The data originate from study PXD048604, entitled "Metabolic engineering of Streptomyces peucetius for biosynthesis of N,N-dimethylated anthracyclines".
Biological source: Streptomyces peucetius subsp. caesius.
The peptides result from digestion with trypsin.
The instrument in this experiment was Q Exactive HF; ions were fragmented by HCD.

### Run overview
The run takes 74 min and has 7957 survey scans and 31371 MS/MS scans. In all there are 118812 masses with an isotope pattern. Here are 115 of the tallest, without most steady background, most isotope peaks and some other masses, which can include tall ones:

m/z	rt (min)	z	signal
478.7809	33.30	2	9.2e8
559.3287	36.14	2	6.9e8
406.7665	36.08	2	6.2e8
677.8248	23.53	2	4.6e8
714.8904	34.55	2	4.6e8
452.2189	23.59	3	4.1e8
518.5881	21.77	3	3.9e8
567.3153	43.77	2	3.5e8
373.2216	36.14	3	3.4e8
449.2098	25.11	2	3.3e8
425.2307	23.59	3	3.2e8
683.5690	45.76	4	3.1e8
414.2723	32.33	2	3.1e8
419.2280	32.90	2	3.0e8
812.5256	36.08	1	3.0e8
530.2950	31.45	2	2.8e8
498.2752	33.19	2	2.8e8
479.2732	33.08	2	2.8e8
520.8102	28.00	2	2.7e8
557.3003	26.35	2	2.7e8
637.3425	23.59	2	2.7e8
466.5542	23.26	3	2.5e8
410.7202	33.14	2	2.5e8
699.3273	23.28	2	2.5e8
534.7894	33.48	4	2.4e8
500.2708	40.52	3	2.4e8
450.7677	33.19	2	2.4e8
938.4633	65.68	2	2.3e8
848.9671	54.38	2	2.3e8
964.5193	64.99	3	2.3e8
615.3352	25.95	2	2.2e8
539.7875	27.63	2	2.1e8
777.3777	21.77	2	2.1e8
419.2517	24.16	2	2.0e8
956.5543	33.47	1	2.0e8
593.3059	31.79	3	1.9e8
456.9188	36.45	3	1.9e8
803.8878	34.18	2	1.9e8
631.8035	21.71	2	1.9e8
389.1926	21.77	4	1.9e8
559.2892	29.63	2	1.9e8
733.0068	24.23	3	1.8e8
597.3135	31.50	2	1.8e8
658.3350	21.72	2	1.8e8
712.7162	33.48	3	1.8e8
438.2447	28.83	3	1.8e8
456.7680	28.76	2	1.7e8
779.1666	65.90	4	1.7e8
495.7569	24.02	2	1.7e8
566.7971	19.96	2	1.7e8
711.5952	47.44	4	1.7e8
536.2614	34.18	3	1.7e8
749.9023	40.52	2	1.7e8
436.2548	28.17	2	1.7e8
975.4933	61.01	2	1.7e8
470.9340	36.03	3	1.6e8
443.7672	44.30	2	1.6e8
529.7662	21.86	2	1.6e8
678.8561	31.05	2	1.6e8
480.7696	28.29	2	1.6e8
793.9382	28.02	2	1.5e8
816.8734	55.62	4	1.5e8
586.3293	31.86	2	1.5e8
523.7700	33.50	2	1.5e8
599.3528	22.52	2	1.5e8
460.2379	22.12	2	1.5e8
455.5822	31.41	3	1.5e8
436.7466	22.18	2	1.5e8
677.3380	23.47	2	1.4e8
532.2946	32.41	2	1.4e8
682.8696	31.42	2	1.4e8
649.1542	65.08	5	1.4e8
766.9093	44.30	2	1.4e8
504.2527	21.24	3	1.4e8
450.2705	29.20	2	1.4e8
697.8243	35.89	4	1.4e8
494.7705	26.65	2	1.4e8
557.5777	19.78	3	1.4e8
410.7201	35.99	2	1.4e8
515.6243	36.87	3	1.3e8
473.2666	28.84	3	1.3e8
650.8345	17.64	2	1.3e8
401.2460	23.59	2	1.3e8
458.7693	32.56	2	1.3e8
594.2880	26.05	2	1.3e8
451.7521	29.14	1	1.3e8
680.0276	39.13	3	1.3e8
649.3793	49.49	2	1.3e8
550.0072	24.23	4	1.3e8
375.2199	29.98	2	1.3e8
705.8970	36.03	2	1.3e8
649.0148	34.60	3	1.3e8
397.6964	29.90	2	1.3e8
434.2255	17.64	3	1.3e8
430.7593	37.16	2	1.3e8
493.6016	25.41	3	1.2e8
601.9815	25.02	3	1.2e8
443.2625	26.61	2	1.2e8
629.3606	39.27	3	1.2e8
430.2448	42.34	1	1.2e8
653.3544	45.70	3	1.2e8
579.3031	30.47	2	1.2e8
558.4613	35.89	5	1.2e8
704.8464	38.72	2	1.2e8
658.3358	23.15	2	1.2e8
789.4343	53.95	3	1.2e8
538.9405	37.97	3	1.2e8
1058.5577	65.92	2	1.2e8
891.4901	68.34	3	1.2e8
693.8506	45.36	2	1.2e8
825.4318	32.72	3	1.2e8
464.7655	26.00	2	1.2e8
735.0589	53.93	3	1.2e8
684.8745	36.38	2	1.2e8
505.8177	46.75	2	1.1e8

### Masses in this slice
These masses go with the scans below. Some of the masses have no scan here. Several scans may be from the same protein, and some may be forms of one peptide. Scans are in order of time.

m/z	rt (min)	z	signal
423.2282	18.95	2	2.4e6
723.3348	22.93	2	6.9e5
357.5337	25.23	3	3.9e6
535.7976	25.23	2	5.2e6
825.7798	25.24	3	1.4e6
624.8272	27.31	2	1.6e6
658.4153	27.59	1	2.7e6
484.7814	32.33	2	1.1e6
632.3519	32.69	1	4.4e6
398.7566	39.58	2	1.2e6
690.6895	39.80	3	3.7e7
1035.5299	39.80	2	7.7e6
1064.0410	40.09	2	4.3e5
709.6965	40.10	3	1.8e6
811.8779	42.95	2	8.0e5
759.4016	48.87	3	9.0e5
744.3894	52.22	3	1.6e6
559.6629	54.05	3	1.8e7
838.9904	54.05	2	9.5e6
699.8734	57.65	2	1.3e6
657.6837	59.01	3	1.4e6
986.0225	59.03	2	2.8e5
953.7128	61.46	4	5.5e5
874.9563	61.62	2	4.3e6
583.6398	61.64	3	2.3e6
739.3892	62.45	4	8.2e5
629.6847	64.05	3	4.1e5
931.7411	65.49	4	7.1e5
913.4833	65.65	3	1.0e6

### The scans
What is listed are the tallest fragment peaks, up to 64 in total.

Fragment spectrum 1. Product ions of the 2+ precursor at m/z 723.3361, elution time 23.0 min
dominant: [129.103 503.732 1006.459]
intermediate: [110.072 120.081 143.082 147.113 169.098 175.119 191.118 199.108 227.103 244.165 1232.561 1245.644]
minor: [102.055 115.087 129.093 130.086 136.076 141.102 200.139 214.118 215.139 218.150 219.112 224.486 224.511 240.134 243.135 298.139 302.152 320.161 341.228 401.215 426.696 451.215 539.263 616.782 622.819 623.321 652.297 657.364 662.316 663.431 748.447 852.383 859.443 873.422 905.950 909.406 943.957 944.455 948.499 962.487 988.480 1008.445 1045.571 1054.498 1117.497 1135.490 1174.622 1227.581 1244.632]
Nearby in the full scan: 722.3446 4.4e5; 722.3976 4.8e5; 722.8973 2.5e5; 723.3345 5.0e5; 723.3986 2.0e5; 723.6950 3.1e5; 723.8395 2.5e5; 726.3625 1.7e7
What it could be: {"AAAPEPGPTDRGGYS": "good"}
Peak identities:
- 102.055: imm E
- 115.087: a2
- 136.076: imm Y
- 143.082: b2
- 214.118: b3
- 240.134: int AAP
- 298.139: int APE
- 426.696: y8^2
- 503.732: y10^2
- 539.263: y5
- 616.782: y12^2
- 652.297: y13^2
- 852.383: y8
- 909.406: y9
- 1006.459: y10
- 1117.497: y11-H2O
- 1135.490: y11
- 1232.561: y12

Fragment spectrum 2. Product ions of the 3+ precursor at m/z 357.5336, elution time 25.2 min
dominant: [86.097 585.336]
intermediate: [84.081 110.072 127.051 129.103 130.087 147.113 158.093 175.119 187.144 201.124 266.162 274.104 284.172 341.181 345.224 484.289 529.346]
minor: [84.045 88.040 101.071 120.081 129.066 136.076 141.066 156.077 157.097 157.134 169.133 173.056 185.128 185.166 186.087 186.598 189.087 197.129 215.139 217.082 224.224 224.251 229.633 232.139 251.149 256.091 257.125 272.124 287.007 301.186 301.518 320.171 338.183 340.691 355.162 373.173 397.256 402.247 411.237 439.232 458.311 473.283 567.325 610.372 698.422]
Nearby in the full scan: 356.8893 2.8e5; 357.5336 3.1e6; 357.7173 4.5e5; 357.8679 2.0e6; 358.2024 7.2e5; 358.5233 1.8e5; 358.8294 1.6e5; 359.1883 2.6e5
What it could be: {"VGDTITSLHK": "firm"}
Peak identities:
- 84.081: imm K-NH3
- 86.097: imm L/I
- 88.040: imm D
- 110.072: imm H
- 129.103: a2
- 130.087: y1-NH3
- 147.113: y1
- 157.097: b2
- 173.056: int GD
- 187.144: int TI-CO
- 189.087: int TS
- 197.129: int TI-H2O
- 201.124: int SL
- 215.139: int TI
- 217.082: int DT
- 251.149: int LH
- 256.091: int GDT-H2O
- 266.162: y2-H2O
- 272.124: b3
- 274.104: int GDT
- 284.172: y2
- 320.171: int SLH-H2O
- 338.183: int SLH
- 355.162: b4-H2O
- 373.173: b4
- 397.256: y3
- 439.232: int TSLH
- 484.289: y4
- 567.325: y5-H2O
- 585.336: y5
- 698.422: y6

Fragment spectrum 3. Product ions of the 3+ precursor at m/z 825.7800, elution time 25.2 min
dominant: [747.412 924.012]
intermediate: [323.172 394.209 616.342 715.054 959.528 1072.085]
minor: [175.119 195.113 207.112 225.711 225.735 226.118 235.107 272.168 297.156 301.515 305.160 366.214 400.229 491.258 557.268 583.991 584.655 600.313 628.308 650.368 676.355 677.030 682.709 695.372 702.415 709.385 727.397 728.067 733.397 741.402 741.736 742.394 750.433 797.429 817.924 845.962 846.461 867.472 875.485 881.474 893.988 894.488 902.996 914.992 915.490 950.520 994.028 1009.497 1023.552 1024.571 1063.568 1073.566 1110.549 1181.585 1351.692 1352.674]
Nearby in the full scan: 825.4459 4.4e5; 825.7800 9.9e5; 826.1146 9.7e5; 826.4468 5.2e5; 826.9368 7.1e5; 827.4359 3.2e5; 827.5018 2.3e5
What it could be: {"YAPPQAPPPQQPPAQRPPRQPR with an M+1 precursor": "firm"}
Peak identities:
- 175.119: y1
- 207.112: a2
- 235.107: b2
- 272.168: y2
- 297.156: int PQA
- 323.172: int PPQ
- 394.209: int APPQ
- 400.229: y3
- 491.258: int PPQAP
- 557.268: b5
- 600.313: a6
- 628.308: b6
- 650.368: y11^2
- 715.054: y19^3
- 733.397: y6-NH3
- 747.412: y20^3
- 750.433: y6
- 875.485: y15^2
- 915.490: y16-NH3^2
- 924.012: y16^2
- 959.528: y17^2
- 1023.552: y18^2
- 1063.568: y19-NH3^2
- 1072.085: y19^2
- 1351.692: b13-H2O
- 1352.674: b13-NH3

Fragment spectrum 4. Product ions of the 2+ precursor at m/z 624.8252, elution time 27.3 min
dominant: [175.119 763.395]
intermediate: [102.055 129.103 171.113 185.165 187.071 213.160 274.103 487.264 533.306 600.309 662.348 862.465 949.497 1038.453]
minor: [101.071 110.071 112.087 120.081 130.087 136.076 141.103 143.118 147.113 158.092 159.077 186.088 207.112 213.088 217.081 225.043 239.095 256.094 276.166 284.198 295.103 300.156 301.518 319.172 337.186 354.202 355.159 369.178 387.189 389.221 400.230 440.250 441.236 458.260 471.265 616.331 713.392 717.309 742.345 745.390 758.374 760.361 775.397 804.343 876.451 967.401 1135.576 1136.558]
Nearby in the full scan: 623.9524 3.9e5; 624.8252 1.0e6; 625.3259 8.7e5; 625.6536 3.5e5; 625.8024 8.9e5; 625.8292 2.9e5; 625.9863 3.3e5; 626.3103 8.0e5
What it could be: no confident match

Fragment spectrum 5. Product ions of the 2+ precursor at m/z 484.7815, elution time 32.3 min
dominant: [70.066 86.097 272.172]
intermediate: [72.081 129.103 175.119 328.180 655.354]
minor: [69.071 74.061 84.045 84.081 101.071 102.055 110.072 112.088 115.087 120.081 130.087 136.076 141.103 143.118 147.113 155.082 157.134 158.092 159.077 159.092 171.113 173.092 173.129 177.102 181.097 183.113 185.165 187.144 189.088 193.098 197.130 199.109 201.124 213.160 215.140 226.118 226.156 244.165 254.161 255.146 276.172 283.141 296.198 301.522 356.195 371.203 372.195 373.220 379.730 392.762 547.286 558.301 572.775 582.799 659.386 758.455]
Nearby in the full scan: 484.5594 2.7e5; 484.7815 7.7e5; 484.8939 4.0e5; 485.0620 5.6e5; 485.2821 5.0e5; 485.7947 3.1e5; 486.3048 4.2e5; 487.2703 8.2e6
What it could be: {"LSIPGQPTR": "good"}
Peak identities:
- 70.066: imm P
- 74.061: imm T
- 84.045: imm Q-NH3
- 86.097: imm L/I
- 101.071: imm Q
- 112.088: imm R-NH3
- 155.082: int PG
- 158.092: y1-NH3
- 171.113: int PT-CO
- 173.129: a2
- 175.119: y1
- 181.097: int PT-H2O
- 183.113: b2-H2O
- 199.109: int PT
- 201.124: b2
- 226.118: int QP
- 283.141: int PGQ
- 296.198: b3-H2O
- 328.180: y6^2
- 356.195: y3-NH3
- 373.220: y3
- 558.301: y5
- 655.354: y6

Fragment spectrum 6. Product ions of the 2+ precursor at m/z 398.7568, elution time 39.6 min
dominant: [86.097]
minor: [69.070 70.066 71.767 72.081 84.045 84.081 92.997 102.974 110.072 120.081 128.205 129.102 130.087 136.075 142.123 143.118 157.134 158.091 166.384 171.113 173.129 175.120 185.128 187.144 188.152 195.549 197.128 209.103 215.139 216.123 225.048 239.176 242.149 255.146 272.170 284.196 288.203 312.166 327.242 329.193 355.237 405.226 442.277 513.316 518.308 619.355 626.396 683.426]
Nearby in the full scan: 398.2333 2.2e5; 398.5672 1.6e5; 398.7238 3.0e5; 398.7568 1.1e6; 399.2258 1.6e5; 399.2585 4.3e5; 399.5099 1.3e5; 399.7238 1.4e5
What it could be: {"IGLALGPR": "firm"}
Peak identities:
- 70.066: imm P
- 86.097: imm L/I
- 143.118: a2
- 157.134: int LA-CO
- 158.091: y1-NH3
- 171.113: b2
- 175.120: y1
- 185.128: int LA
- 242.149: int GLA
- 255.146: y2-NH3
- 272.170: y2
- 284.196: b3
- 312.166: y3-NH3
- 327.242: a4
- 329.193: y3
- 355.237: b4
- 442.277: y4
- 513.316: y5
- 626.396: y6
- 683.426: y7

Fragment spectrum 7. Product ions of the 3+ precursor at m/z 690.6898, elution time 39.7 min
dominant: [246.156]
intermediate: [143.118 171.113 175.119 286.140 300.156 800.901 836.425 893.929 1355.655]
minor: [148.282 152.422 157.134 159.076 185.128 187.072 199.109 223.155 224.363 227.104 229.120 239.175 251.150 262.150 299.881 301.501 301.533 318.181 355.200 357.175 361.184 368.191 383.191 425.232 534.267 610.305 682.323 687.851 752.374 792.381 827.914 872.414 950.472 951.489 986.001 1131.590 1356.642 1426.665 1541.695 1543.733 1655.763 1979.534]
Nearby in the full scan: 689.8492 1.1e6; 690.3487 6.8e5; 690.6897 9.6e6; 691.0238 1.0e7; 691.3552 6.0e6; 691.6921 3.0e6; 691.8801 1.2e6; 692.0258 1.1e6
What it could be: {"VAIDAPEGVTVETVGRDDAR": "firm"}
Peak identities:
- 143.118: a2
- 157.134: int AI-CO
- 159.076: int DA-CO
- 171.113: b2
- 175.119: y1
- 185.128: int AI
- 187.072: int DA
- 199.109: int PE-CO
- 227.104: int PE
- 229.120: int ID
- 246.156: y2
- 286.140: int EGV
- 300.156: int AID
- 361.184: y3
- 383.191: int PEGV
- 687.851: y13^2
- 752.374: y14^2
- 792.381: y15-NH3^2
- 800.901: y15^2
- 836.425: y16^2
- 893.929: y17^2
- 950.472: y18^2
- 986.001: y19^2

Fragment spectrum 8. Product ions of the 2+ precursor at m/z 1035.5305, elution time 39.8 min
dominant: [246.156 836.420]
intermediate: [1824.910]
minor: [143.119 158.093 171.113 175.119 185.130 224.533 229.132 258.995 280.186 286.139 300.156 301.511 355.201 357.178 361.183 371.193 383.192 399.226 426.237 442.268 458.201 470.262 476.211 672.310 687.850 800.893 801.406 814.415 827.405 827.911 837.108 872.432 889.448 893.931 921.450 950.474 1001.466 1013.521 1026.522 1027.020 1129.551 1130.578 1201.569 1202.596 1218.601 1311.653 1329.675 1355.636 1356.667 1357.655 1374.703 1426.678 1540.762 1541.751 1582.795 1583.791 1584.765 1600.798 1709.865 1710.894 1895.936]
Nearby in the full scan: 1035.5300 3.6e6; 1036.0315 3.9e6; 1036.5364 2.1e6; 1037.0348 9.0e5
Same neutral mass as scan 7, at another charge and at about the same time. Shared peaks include scan 7's y1, y2, y3, y13^2, y15^2, y16^2, y17^2 and y18^2.
What it could be: {"VAIDAPEGVTVETVGRDDAR": "firm"}
Peak identities:
- 143.119: a2
- 158.093: y1-NH3
- 171.113: b2
- 175.119: y1
- 185.130: int AI
- 229.132: y2-NH3
- 246.156: y2
- 286.139: int EGV
- 300.156: int AID
- 361.183: y3
- 371.193: int AIDA
- 383.192: int PEGV
- 399.226: b4
- 442.268: a5
- 458.201: y4-H2O
- 470.262: b5
- 476.211: y4
- 672.310: y6-NH3
- 687.850: y13^2
- 800.893: y15^2
- 827.405: y16-H2O^2
- 827.911: y16-NH3^2
- 836.420: y16^2
- 872.432: y8-NH3
- 889.448: y8
- 893.931: y17^2
- 950.474: y18^2
- 1001.466: y9-NH3
- 1026.522: precursor-H2O^2
- 1027.020: precursor-NH3^2
- 1201.569: y11-NH3
- 1218.601: y11
- 1357.655: y13-NH3
- 1374.703: y13
- 1582.795: y15-H2O
- 1600.798: y15
- 1709.865: b17
- 1824.910: b18
- 1895.936: b19

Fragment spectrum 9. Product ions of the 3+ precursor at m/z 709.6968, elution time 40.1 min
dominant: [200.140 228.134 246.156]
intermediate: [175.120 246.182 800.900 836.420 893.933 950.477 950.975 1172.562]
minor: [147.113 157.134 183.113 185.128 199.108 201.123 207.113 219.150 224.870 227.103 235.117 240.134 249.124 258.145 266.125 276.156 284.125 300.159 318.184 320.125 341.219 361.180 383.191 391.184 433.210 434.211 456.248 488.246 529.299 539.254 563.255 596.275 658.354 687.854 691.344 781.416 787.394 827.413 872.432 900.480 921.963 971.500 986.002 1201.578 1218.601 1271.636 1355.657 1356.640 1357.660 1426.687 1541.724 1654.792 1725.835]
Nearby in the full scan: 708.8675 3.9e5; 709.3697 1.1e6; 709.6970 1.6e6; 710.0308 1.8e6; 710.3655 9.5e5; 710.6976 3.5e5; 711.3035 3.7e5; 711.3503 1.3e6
Against scan 7, the neutral mass is about 57.02 Da heavier. Recurring here: that scan's y2, y3, y13^2, y15^2, y16^2, y17^2, y18^2 and y19^2. Moved by the same mass: scan 7's b2 to 228.134.
What it could be: {"[Carbamidomethyl]-VAIDAPEGVTVETVGRDDAR": "good"}
Peak identities:
- 157.134: int AI-CO
- 175.120: y1
- 183.113: int VT-H2O
- 185.128: int AI
- 199.108: int PE-CO
- 200.140: a2
- 201.123: int VT
- 227.103: int PE
- 228.134: b2
- 240.134: int GVT-H2O
- 246.156: y2
- 258.145: int GVT
- 284.125: int DAP
- 300.159: int AID
- 341.219: b3
- 361.180: y3
- 383.191: int PEGV
- 456.248: b4
- 687.854: y13^2
- 800.900: y15^2
- 827.413: y16-H2O^2
- 836.420: y16^2
- 872.432: y8-NH3
- 893.933: y17^2
- 950.477: y18^2
- 950.975: y18^2+i
- 986.002: y19^2
- 1201.578: y11-NH3
- 1218.601: y11
- 1654.792: y16-NH3

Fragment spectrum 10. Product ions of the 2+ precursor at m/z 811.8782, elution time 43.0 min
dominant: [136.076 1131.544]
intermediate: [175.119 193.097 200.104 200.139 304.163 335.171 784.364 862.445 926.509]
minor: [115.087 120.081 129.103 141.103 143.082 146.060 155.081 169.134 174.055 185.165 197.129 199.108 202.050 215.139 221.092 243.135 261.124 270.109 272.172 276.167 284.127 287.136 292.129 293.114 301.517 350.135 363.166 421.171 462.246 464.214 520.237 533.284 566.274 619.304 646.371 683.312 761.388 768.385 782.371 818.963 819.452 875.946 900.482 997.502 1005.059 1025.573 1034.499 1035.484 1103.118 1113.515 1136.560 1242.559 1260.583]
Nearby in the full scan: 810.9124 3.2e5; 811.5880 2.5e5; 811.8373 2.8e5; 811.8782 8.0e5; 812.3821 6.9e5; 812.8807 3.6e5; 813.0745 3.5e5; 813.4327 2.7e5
What it could be: {"AAGYEPGDTDLAWTR": "firm"}
Peak identities:
- 115.087: a2
- 136.076: imm Y
- 143.082: b2
- 155.081: int PG
- 175.119: y1
- 193.097: int GY-CO
- 200.104: b3
- 221.092: int GY
- 270.109: int PGD
- 276.167: y2
- 284.127: int EPG
- 292.129: int AGY
- 293.114: int YE
- 335.171: a4
- 350.135: int GYE
- 363.166: b4
- 421.171: int AGYE
- 462.246: y3
- 533.284: y4
- 566.274: y10^2
- 646.371: y5
- 761.388: y6
- 862.445: y7
- 1034.499: y9
- 1131.544: y10
- 1242.559: y11-H2O
- 1260.583: y11

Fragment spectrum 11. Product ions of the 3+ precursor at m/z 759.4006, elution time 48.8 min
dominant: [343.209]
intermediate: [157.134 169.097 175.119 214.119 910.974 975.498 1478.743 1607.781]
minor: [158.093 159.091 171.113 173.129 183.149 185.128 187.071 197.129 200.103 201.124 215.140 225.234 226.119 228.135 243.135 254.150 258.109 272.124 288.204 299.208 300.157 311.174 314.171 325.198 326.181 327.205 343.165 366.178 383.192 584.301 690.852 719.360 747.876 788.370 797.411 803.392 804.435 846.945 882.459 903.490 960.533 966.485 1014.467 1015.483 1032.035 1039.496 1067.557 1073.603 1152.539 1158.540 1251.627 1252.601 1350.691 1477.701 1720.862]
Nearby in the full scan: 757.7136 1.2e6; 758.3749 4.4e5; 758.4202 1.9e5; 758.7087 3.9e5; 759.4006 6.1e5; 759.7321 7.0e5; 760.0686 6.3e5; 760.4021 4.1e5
What it could be: {"AAAIEGAVVGGPRLPEGWSDPAR": "firm"}
Peak identities:
- 157.134: int AI-CO
- 158.093: y1-NH3
- 159.091: imm W
- 169.097: int PA
- 171.113: int AV
- 175.119: y1
- 185.128: int AI
- 187.071: int EG
- 214.119: b3
- 215.140: int IE-CO
- 228.135: int GAV
- 243.135: int IE
- 258.109: int EGA
- 299.208: a4
- 300.157: int IEG
- 311.174: int VGGP
- 314.171: int AIE
- 325.198: y3-H2O
- 326.181: y3-NH3
- 327.205: b4
- 343.209: y3
- 366.178: y6^2
- 584.301: b7
- 690.852: y12^2
- 719.360: y13^2
- 747.876: y14^2
- 788.370: y7
- 797.411: y15^2
- 846.945: y16^2
- 882.459: y17^2
- 910.974: y18^2
- 966.485: y19-H2O^2
- 975.498: y19^2
- 1014.467: y9
- 1032.035: y20^2
- 1067.557: y21^2
- 1477.701: y14-NH3

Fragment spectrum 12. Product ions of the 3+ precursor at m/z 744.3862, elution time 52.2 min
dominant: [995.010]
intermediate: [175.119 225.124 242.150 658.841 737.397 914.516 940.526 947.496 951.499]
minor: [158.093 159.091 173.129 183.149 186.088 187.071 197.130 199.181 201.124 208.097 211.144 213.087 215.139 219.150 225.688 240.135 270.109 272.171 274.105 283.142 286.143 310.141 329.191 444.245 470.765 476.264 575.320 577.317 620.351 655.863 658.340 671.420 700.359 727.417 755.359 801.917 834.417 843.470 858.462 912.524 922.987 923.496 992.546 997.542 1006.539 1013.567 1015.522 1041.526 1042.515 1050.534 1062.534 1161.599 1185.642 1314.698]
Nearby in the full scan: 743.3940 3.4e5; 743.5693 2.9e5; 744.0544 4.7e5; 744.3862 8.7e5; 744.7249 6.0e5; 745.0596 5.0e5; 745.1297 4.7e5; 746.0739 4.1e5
What it could be: {"LQSGEIEGVRVDLGAESMLAR with an M+1 precursor": "good"}
Peak identities:
- 158.093: y1-NH3
- 175.119: y1
- 187.071: int GE
- 225.124: b2-NH3
- 242.150: b2
- 274.105: int SGE
- 286.143: int EGV
- 577.317: y5
- 737.397: y14^2
- 801.917: y15^2
- 834.417: y8
- 858.462: y16^2
- 922.987: y17^2
- 923.496: y17^2+i
- 947.496: y9
- 951.499: y18^2
- 995.010: y19^2
- 1050.534: y20-NH3^2
- 1062.534: y10
- 1161.599: y11

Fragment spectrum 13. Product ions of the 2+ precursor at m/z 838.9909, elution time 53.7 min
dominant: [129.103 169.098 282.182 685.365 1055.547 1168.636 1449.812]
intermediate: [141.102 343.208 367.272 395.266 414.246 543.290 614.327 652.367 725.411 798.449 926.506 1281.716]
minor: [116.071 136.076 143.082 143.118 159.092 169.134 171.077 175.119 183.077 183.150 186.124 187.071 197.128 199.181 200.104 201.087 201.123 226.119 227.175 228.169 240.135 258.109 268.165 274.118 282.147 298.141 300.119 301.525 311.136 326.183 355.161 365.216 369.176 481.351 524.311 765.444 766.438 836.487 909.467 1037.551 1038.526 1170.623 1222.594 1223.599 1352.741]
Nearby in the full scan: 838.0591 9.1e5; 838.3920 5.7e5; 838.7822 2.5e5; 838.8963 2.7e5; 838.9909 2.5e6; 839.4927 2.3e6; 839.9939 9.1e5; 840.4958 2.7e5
What it could be: {"KVPALIEQLAAEAPAR": "firm"}
Peak identities:
- 141.102: int PA-CO
- 143.082: int AA
- 169.098: int PA
- 169.134: int VP-CO
- 175.119: y1
- 183.077: int AE-H2O
- 197.128: int VP
- 199.181: int LI-CO
- 201.087: int AE
- 227.175: int LI
- 228.169: b2
- 240.135: int APA
- 258.109: int EQ
- 268.165: int VPA
- 282.182: int PAL
- 298.141: int EAP
- 326.183: y3-NH3
- 343.208: y3
- 369.176: int AEAP
- 395.266: int PALI
- 414.246: y4
- 524.311: int PALIE
- 543.290: y5
- 614.327: y6
- 652.367: int PALIEQ
- 685.365: y7
- 725.411: y14^2
- 766.438: y15-NH3^2
- 798.449: y8
- 909.467: y9-NH3
- 926.506: y9
- 1037.551: y10-H2O
- 1038.526: y10-NH3
- 1055.547: y10
- 1168.636: y11
- 1281.716: y12
- 1352.741: y13
- 1449.812: y14

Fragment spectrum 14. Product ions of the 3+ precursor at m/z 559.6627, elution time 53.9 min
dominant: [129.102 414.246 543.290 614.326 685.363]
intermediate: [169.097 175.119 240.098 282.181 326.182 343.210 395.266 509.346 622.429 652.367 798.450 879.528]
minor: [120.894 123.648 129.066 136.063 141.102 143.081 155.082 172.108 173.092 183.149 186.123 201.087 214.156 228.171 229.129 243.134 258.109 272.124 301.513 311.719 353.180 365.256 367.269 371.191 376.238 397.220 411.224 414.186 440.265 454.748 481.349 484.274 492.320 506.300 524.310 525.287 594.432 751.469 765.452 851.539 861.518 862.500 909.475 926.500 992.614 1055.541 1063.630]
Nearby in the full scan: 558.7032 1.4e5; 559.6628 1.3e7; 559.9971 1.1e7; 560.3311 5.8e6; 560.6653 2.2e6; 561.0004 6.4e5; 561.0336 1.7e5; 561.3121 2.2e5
Same neutral mass as scan 13, at another charge and at about the same time. Shared peaks include scan 13's y3, y4, y5, y6, y7, y8, y9 and y10.
What it could be: {"KVPALIEQLAAEAPAR": "firm"}
Peak identities:
- 141.102: int PA-CO
- 143.081: int AA
- 169.097: int PA
- 172.108: y3^2
- 173.092: int AE-CO
- 175.119: y1
- 201.087: int AE
- 228.171: b2
- 229.129: y2-NH3
- 240.098: int EQ-H2O
- 243.134: int IE
- 258.109: int EQ
- 272.124: int AAE
- 282.181: int PAL
- 311.719: b6^2
- 326.182: y3-NH3
- 343.210: y3
- 353.180: int IEQ-H2O
- 371.191: int IEQ
- 376.238: b7^2
- 395.266: int PALI
- 397.220: y4-NH3
- 414.246: y4
- 440.265: b8^2
- 454.748: y9-H2O^2
- 481.349: a5
- 484.274: int LIEQ
- 492.320: b5-NH3
- 509.346: b5
- 524.310: int PALIE
- 525.287: y5-H2O
- 543.290: y5
- 594.432: a6
- 614.326: y6
- 622.429: b6
- 652.367: int PALIEQ
- 685.363: y7
- 751.469: b7
- 798.450: y8
- 851.539: a8
- 861.518: b8-H2O
- 862.500: b8-NH3
- 879.528: b8
- 909.475: y9-NH3
- 926.500: y9
- 992.614: b9
- 1055.541: y10

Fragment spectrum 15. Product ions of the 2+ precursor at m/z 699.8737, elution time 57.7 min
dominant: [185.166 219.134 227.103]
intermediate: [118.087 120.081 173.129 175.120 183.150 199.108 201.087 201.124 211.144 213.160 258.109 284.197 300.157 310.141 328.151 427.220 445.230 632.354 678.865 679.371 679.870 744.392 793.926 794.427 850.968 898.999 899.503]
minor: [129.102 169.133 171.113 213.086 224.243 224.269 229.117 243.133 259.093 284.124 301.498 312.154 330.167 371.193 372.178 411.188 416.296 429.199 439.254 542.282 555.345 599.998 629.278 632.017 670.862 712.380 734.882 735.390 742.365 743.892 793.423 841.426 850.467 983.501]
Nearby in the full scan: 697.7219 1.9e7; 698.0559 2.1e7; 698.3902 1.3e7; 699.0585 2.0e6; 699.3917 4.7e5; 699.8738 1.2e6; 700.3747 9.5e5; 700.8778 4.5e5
What it could be: {"LVAEGLEELPETV": "firm"}
Peak identities:
- 118.087: y1
- 185.166: a2
- 201.124: y2-H2O
- 213.160: b2
- 219.134: y2
- 258.109: int AEG
- 284.197: b3
- 300.157: int VAE
- 310.141: int PET-H2O
- 328.151: int PET
- 330.167: y3-H2O
- 371.193: int AEGL
- 372.178: int LEE
- 427.220: y4-H2O
- 429.199: int EGLE
- 445.230: y4
- 841.426: b8

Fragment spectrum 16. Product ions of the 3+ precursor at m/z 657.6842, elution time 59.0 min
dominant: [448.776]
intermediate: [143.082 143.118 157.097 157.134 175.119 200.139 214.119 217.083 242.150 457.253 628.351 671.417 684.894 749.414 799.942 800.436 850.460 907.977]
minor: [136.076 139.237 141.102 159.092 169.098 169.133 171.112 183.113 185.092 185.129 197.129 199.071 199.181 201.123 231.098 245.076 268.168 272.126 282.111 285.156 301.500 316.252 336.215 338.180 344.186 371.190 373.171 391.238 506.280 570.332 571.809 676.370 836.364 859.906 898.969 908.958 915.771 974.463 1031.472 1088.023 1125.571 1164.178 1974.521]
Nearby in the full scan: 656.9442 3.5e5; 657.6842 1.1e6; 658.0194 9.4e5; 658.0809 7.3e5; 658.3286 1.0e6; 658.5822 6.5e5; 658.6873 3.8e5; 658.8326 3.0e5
What it could be: {"GVDTTELIMDGLRIPANR": "firm"}
Peak identities:
- 141.102: int PA-CO
- 143.118: int GL-CO
- 157.097: b2
- 169.098: int PA
- 171.112: int GL
- 175.119: y1
- 199.071: int DT-H2O
- 217.083: int DT
- 231.098: int TE
- 272.126: b3
- 373.171: b4
- 448.776: y8^2
- 457.253: y4
- 570.332: y5
- 571.809: y10^2
- 628.351: y11^2
- 684.894: y12^2
- 749.414: y13^2
- 799.942: y14^2
- 800.436: y14^2+i
- 850.460: y15^2
- 898.969: b17^2
- 907.977: y16^2

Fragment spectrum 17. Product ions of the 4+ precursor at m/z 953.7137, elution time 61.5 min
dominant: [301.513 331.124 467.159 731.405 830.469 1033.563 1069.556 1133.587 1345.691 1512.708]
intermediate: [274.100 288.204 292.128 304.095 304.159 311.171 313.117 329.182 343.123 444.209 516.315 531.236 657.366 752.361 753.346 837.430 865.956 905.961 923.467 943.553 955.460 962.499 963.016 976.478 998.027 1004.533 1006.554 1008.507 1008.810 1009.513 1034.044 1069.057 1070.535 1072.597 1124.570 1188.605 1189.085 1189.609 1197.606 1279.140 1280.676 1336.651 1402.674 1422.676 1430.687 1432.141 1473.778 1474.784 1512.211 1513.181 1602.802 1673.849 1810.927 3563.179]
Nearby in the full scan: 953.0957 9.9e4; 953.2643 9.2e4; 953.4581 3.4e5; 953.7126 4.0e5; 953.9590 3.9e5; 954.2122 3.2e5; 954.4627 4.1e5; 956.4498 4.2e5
What it could be: {"LSQDSASVYGMDYQEAAALHAEKGTDELVSQLVER with an M+1 precursor": "firm"}
Peak identities:
- 274.100: int DSA
- 292.128: int YQ
- 304.095: int GMD
- 304.159: y2
- 311.171: b3-H2O
- 329.182: b3
- 331.124: int SQD
- 444.209: b4
- 467.159: int YGMD
- 516.315: y4
- 531.236: b5
- 731.405: y6
- 830.469: y7
- 837.430: y15^2
- 905.961: y16^2
- 943.553: y8
- 962.499: y17^2
- 998.027: y18^2
- 1033.563: y19^2
- 1069.057: y20^2
- 1069.556: y20^2+i
- 1070.535: y29^3
- 1072.597: y9
- 1124.570: y21-H2O^2
- 1133.587: y21^2
- 1188.605: y22-H2O^2
- 1189.085: y22-NH3^2
- 1197.606: y22^2
- 1279.140: y23^2
- 1336.651: y24^2
- 1345.691: y12
- 1430.687: y26^2
- 1473.778: y13
- 1474.784: y13+i
- 1512.211: y27^2
- 1512.708: y27^2+i
- 1602.802: y14
- 1673.849: y15
- 1810.927: y16

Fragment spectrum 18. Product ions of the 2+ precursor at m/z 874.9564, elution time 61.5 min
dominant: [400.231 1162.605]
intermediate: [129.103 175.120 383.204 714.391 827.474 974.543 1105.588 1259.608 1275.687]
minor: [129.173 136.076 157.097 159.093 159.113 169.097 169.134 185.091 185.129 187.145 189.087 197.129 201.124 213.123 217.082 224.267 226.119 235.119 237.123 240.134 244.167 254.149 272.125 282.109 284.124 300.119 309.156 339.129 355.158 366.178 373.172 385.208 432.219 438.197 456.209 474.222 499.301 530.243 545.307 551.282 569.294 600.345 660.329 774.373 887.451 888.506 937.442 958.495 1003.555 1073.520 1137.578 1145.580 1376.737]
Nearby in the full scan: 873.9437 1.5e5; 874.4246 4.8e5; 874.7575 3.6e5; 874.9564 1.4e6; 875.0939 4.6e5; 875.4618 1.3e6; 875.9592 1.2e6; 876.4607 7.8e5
What it could be: {"GVDTTIGMFLNTVPQR": "firm"}
Peak identities:
- 129.103: a2
- 157.097: b2
- 169.134: int VP-CO
- 175.120: y1
- 189.087: int DT-CO
- 197.129: int VP
- 201.124: int TV
- 217.082: int DT
- 226.119: int PQ
- 272.125: b3
- 355.158: b4-H2O
- 373.172: b4
- 383.204: y3-NH3
- 400.231: y3
- 456.209: b5-H2O
- 474.222: b5
- 499.301: y4
- 569.294: b6-H2O
- 600.345: y5
- 714.391: y6
- 827.474: y7
- 974.543: y8
- 1105.588: y9
- 1145.580: y10-NH3
- 1162.605: y10
- 1275.687: y11
- 1376.737: y12

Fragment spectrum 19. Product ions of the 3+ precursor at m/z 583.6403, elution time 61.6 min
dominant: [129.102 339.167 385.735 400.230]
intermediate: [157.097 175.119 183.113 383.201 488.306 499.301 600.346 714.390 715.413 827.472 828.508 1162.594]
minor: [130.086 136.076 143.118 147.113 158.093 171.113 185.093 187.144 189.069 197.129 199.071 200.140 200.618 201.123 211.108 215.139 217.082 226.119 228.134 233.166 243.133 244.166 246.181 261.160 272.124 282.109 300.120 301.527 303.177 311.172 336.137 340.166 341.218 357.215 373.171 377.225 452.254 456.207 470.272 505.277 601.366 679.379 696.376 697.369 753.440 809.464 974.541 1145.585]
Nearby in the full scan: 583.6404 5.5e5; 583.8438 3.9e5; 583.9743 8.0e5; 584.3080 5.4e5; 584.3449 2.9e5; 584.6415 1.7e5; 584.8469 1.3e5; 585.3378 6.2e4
Same neutral mass as scan 18, at another charge and at about the same time. The peaks in common include that scan's y1, y3, y4, y5, y6, y7, y8 and y10.
What it could be: {"GVDTTIGMFLNTVPQR": "firm"}
Peak identities:
- 129.102: a2
- 143.118: int IG-CO
- 157.097: b2
- 158.093: y1-NH3
- 171.113: int IG
- 175.119: y1
- 183.113: int TV-H2O
- 187.144: int TI-CO
- 189.069: int GM
- 197.129: int VP
- 199.071: int DT-H2O
- 200.140: int LN-CO
- 200.618: y3^2
- 201.123: int TV
- 215.139: int TI
- 217.082: int DT
- 226.119: int PQ
- 228.134: int LN
- 233.166: int FL-CO
- 261.160: int FL
- 272.124: b3
- 303.177: y2
- 336.137: int GMF
- 373.171: b4
- 383.201: y3-NH3
- 400.230: y3
- 456.207: b5-H2O
- 499.301: y4
- 600.346: y5
- 696.376: y6-H2O
- 697.369: y6-NH3
- 714.390: y6
- 809.464: y7-H2O
- 827.472: y7
- 974.541: y8
- 1145.585: y10-NH3
- 1162.594: y10

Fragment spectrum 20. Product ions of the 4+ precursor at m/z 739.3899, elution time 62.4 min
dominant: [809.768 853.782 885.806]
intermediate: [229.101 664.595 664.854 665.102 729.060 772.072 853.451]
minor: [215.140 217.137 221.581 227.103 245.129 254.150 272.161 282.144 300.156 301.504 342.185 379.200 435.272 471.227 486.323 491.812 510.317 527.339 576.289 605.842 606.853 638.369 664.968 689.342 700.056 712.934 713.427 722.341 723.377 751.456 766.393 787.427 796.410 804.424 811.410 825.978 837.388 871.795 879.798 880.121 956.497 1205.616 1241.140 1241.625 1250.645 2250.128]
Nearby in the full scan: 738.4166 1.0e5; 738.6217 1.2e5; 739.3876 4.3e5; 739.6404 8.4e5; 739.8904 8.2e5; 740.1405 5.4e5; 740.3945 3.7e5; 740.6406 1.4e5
What it could be: {"EGIPMLESC[Carbamidomethyl]MRPELVTEITLQPVRR": "firm"}
Peak identities:
- 215.140: int IT
- 227.103: int PE
- 229.101: int PM
- 272.161: a3
- 282.144: b3-H2O
- 300.156: b3
- 342.185: int IPM
- 379.200: b4-H2O
- 435.272: y7^2
- 471.227: int PMLE
- 491.812: y8^2
- 510.317: y4-NH3
- 527.339: y4
- 606.853: y10^2
- 638.369: y5-NH3
- 700.056: y17^3
- 712.934: y12^2
- 729.060: y18^3
- 751.456: y6-NH3
- 772.072: y19^3
- 809.768: y20^3
- 825.978: y14^2
- 853.451: y21^3
- 853.782: y21^3+i
- 885.806: y22^3
- 1205.616: b21-H2O^2

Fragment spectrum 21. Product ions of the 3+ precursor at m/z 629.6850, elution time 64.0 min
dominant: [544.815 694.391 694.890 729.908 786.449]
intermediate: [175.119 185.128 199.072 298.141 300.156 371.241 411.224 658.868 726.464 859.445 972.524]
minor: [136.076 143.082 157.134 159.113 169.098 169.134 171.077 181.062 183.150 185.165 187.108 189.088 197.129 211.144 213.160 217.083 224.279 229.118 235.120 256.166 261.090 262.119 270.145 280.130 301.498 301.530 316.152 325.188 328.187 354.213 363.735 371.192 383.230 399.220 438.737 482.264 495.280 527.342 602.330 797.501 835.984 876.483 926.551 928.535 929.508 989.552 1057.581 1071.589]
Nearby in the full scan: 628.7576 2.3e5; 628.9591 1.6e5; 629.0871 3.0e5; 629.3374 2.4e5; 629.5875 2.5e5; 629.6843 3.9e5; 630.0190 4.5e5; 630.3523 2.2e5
What it could be: {"ESVLAALDVLGYERPVR": "firm"}
Peak identities:
- 136.076: imm Y
- 143.082: int AA
- 157.134: int LA-CO
- 159.113: int SV-CO
- 169.098: int SV-H2O
- 169.134: int PV-CO
- 175.119: y1
- 185.128: int LA
- 185.165: int VL-CO
- 187.108: int SV
- 189.088: a2
- 197.129: int PV
- 199.072: b2-H2O
- 213.160: int VL
- 217.083: b2
- 229.118: int LD
- 256.166: int LAA
- 298.141: b3-H2O
- 300.156: int ALD
- 316.152: b3
- 328.187: int LDV
- 354.213: y3-NH3
- 371.192: int AALD
- 371.241: y3
- 411.224: b4-H2O
- 438.737: y7^2
- 482.264: b5-H2O
- 495.280: y8^2
- 527.342: y4
- 544.815: y9^2
- 602.330: y10^2
- 658.868: y11^2
- 694.391: y12^2
- 694.890: y12^2+i
- 729.908: y13^2
- 786.449: y14^2
- 835.984: y15^2
- 859.445: y7-NH3
- 972.524: y8-NH3
- 989.552: y8
- 1071.589: y9-NH3

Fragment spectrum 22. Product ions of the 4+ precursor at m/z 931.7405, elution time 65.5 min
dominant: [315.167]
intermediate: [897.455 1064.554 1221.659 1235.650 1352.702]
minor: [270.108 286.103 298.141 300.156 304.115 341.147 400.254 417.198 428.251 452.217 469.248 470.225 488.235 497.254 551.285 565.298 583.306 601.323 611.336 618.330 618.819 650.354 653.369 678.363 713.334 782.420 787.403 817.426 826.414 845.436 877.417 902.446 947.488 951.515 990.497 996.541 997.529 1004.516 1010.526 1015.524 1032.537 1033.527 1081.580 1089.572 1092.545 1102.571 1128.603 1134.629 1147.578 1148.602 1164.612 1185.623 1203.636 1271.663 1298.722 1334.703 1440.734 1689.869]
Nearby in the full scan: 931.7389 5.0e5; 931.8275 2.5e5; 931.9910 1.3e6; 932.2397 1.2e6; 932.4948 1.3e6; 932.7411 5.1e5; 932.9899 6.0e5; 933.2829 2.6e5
What it could be: {"SQVLPGDAPLVH[Carbamidomethyl]DLIGIGFGPSNVAMAIALSEHNAR": "speculative", "SQVLPGDAPLVHDLIGIGFGPSNVAM[Carbamidomethyl]AIALSEHNAR": "speculative", "SQVLPGD[Carbamidomethyl]APLVHDLIGIGFGPSNVAMAIALSEHNAR": "speculative"}
Peak identities (first sequence):
- 270.108: int PGD
- 298.141: b3-NH3
- 315.167: b3
- 341.147: int PGDA
- 400.254: a4
- 428.251: b4
- 497.254: y4
- 551.285: int PGDAPL
- 565.298: b6-NH3
- 713.334: y6
- 826.414: y7
- 897.455: y8
- 1010.526: y9
- 1064.554: y10-NH3
- 1081.580: y10
- 1271.663: b12
- 1440.734: b29-H2O^2

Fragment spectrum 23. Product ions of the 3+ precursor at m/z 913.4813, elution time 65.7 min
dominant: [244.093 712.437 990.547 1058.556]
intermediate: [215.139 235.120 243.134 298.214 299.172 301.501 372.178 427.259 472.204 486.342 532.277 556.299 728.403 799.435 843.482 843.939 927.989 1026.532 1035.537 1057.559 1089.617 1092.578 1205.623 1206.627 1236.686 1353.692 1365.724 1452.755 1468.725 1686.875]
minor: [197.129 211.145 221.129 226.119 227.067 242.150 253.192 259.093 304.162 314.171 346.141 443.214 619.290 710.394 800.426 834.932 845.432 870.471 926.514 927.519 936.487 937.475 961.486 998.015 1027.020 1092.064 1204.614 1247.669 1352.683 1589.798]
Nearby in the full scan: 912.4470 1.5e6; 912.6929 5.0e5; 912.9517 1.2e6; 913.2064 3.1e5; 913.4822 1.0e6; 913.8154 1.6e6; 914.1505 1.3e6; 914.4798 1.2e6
What it could be: {"ALLEEIGGTPAPHSEFVFMPELVVR": "firm"}
Peak identities:
- 298.214: b3
- 372.178: int LEE
- 427.259: b4
- 486.342: y4
- 556.299: b5
- 619.290: int PAPHSE
- 712.437: y6
- 834.932: y14-H2O^2
- 843.482: y7
- 843.939: y14^2
- 927.989: y16^2
- 990.547: y8
- 998.015: y18-H2O^2
- 1026.532: y19-H2O^2
- 1027.020: y19-NH3^2
- 1035.537: y19^2
- 1089.617: y9
- 1092.064: y20^2
- 1236.686: y10
- 1365.724: y11
- 1452.755: y12
- 1686.875: y14

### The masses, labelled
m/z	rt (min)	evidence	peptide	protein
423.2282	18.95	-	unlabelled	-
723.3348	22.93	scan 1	AAAPEPGPTDRGGYS	-
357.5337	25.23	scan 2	VGDTITSLHK	-
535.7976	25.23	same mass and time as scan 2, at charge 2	VGDTITSLHK	-
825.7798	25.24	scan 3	YAPPQAPPPQQPPAQRPPRQPR with an M+1 precursor	-
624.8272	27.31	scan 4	unlabelled	-
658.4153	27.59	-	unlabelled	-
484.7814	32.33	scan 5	LSIPGQPTR	opcA
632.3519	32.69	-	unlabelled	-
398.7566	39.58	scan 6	IGLALGPR	LacI family transcriptional regulator (A0ABY6IDW0)
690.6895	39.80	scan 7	VAIDAPEGVTVETVGRDDAR	-
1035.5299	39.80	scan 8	VAIDAPEGVTVETVGRDDAR	-
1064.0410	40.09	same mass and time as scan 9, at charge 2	[Carbamidomethyl]-VAIDAPEGVTVETVGRDDAR	-
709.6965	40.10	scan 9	[Carbamidomethyl]-VAIDAPEGVTVETVGRDDAR	-
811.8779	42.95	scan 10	AAGYEPGDTDLAWTR	opcA
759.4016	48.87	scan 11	AAAIEGAVVGGPRLPEGWSDPAR	-
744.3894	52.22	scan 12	LQSGEIEGVRVDLGAESMLAR with an M+1 precursor	-
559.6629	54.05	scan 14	KVPALIEQLAAEAPAR	-
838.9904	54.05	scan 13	KVPALIEQLAAEAPAR	-
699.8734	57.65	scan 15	LVAEGLEELPETV	-
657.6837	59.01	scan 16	GVDTTELIMDGLRIPANR	-
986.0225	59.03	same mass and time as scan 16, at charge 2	GVDTTELIMDGLRIPANR	-
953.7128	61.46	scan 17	LSQDSASVYGMDYQEAAALHAEKGTDELVSQLVER with an M+1 precursor	-
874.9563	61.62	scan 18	GVDTTIGMFLNTVPQR	-
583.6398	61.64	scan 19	GVDTTIGMFLNTVPQR	-
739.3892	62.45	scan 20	EGIPMLESC[Carbamidomethyl]MRPELVTEITLQPVRR	-
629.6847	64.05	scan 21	ESVLAALDVLGYERPVR	LacI family transcriptional regulator (A0ABY6IDW0)
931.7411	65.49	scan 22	SQVLPGDAPLVH[Carbamidomethyl]DLIGIGFGPSNVAMAIALSEHNAR (only a guess)	-
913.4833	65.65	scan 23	ALLEEIGGTPAPHSEFVFMPELVVR	LacI family transcriptional regulator (A0ABY6IDW0)

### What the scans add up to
- Scans 5 and 10: 2 peptides of Glucose-6-phosphate dehydrogenase assembly protein OpcA (opcA, A0ABY6I0U6). These scans cover residues 165-179 and 261-269 of its 315 residues.
- Scans 6, 21 and 23: 3 peptides of LacI family transcriptional regulator (OGH68_28775, A0ABY6IDW0). These scans cover residues 35-51, 182-189 and 306-330 of its 344 residues.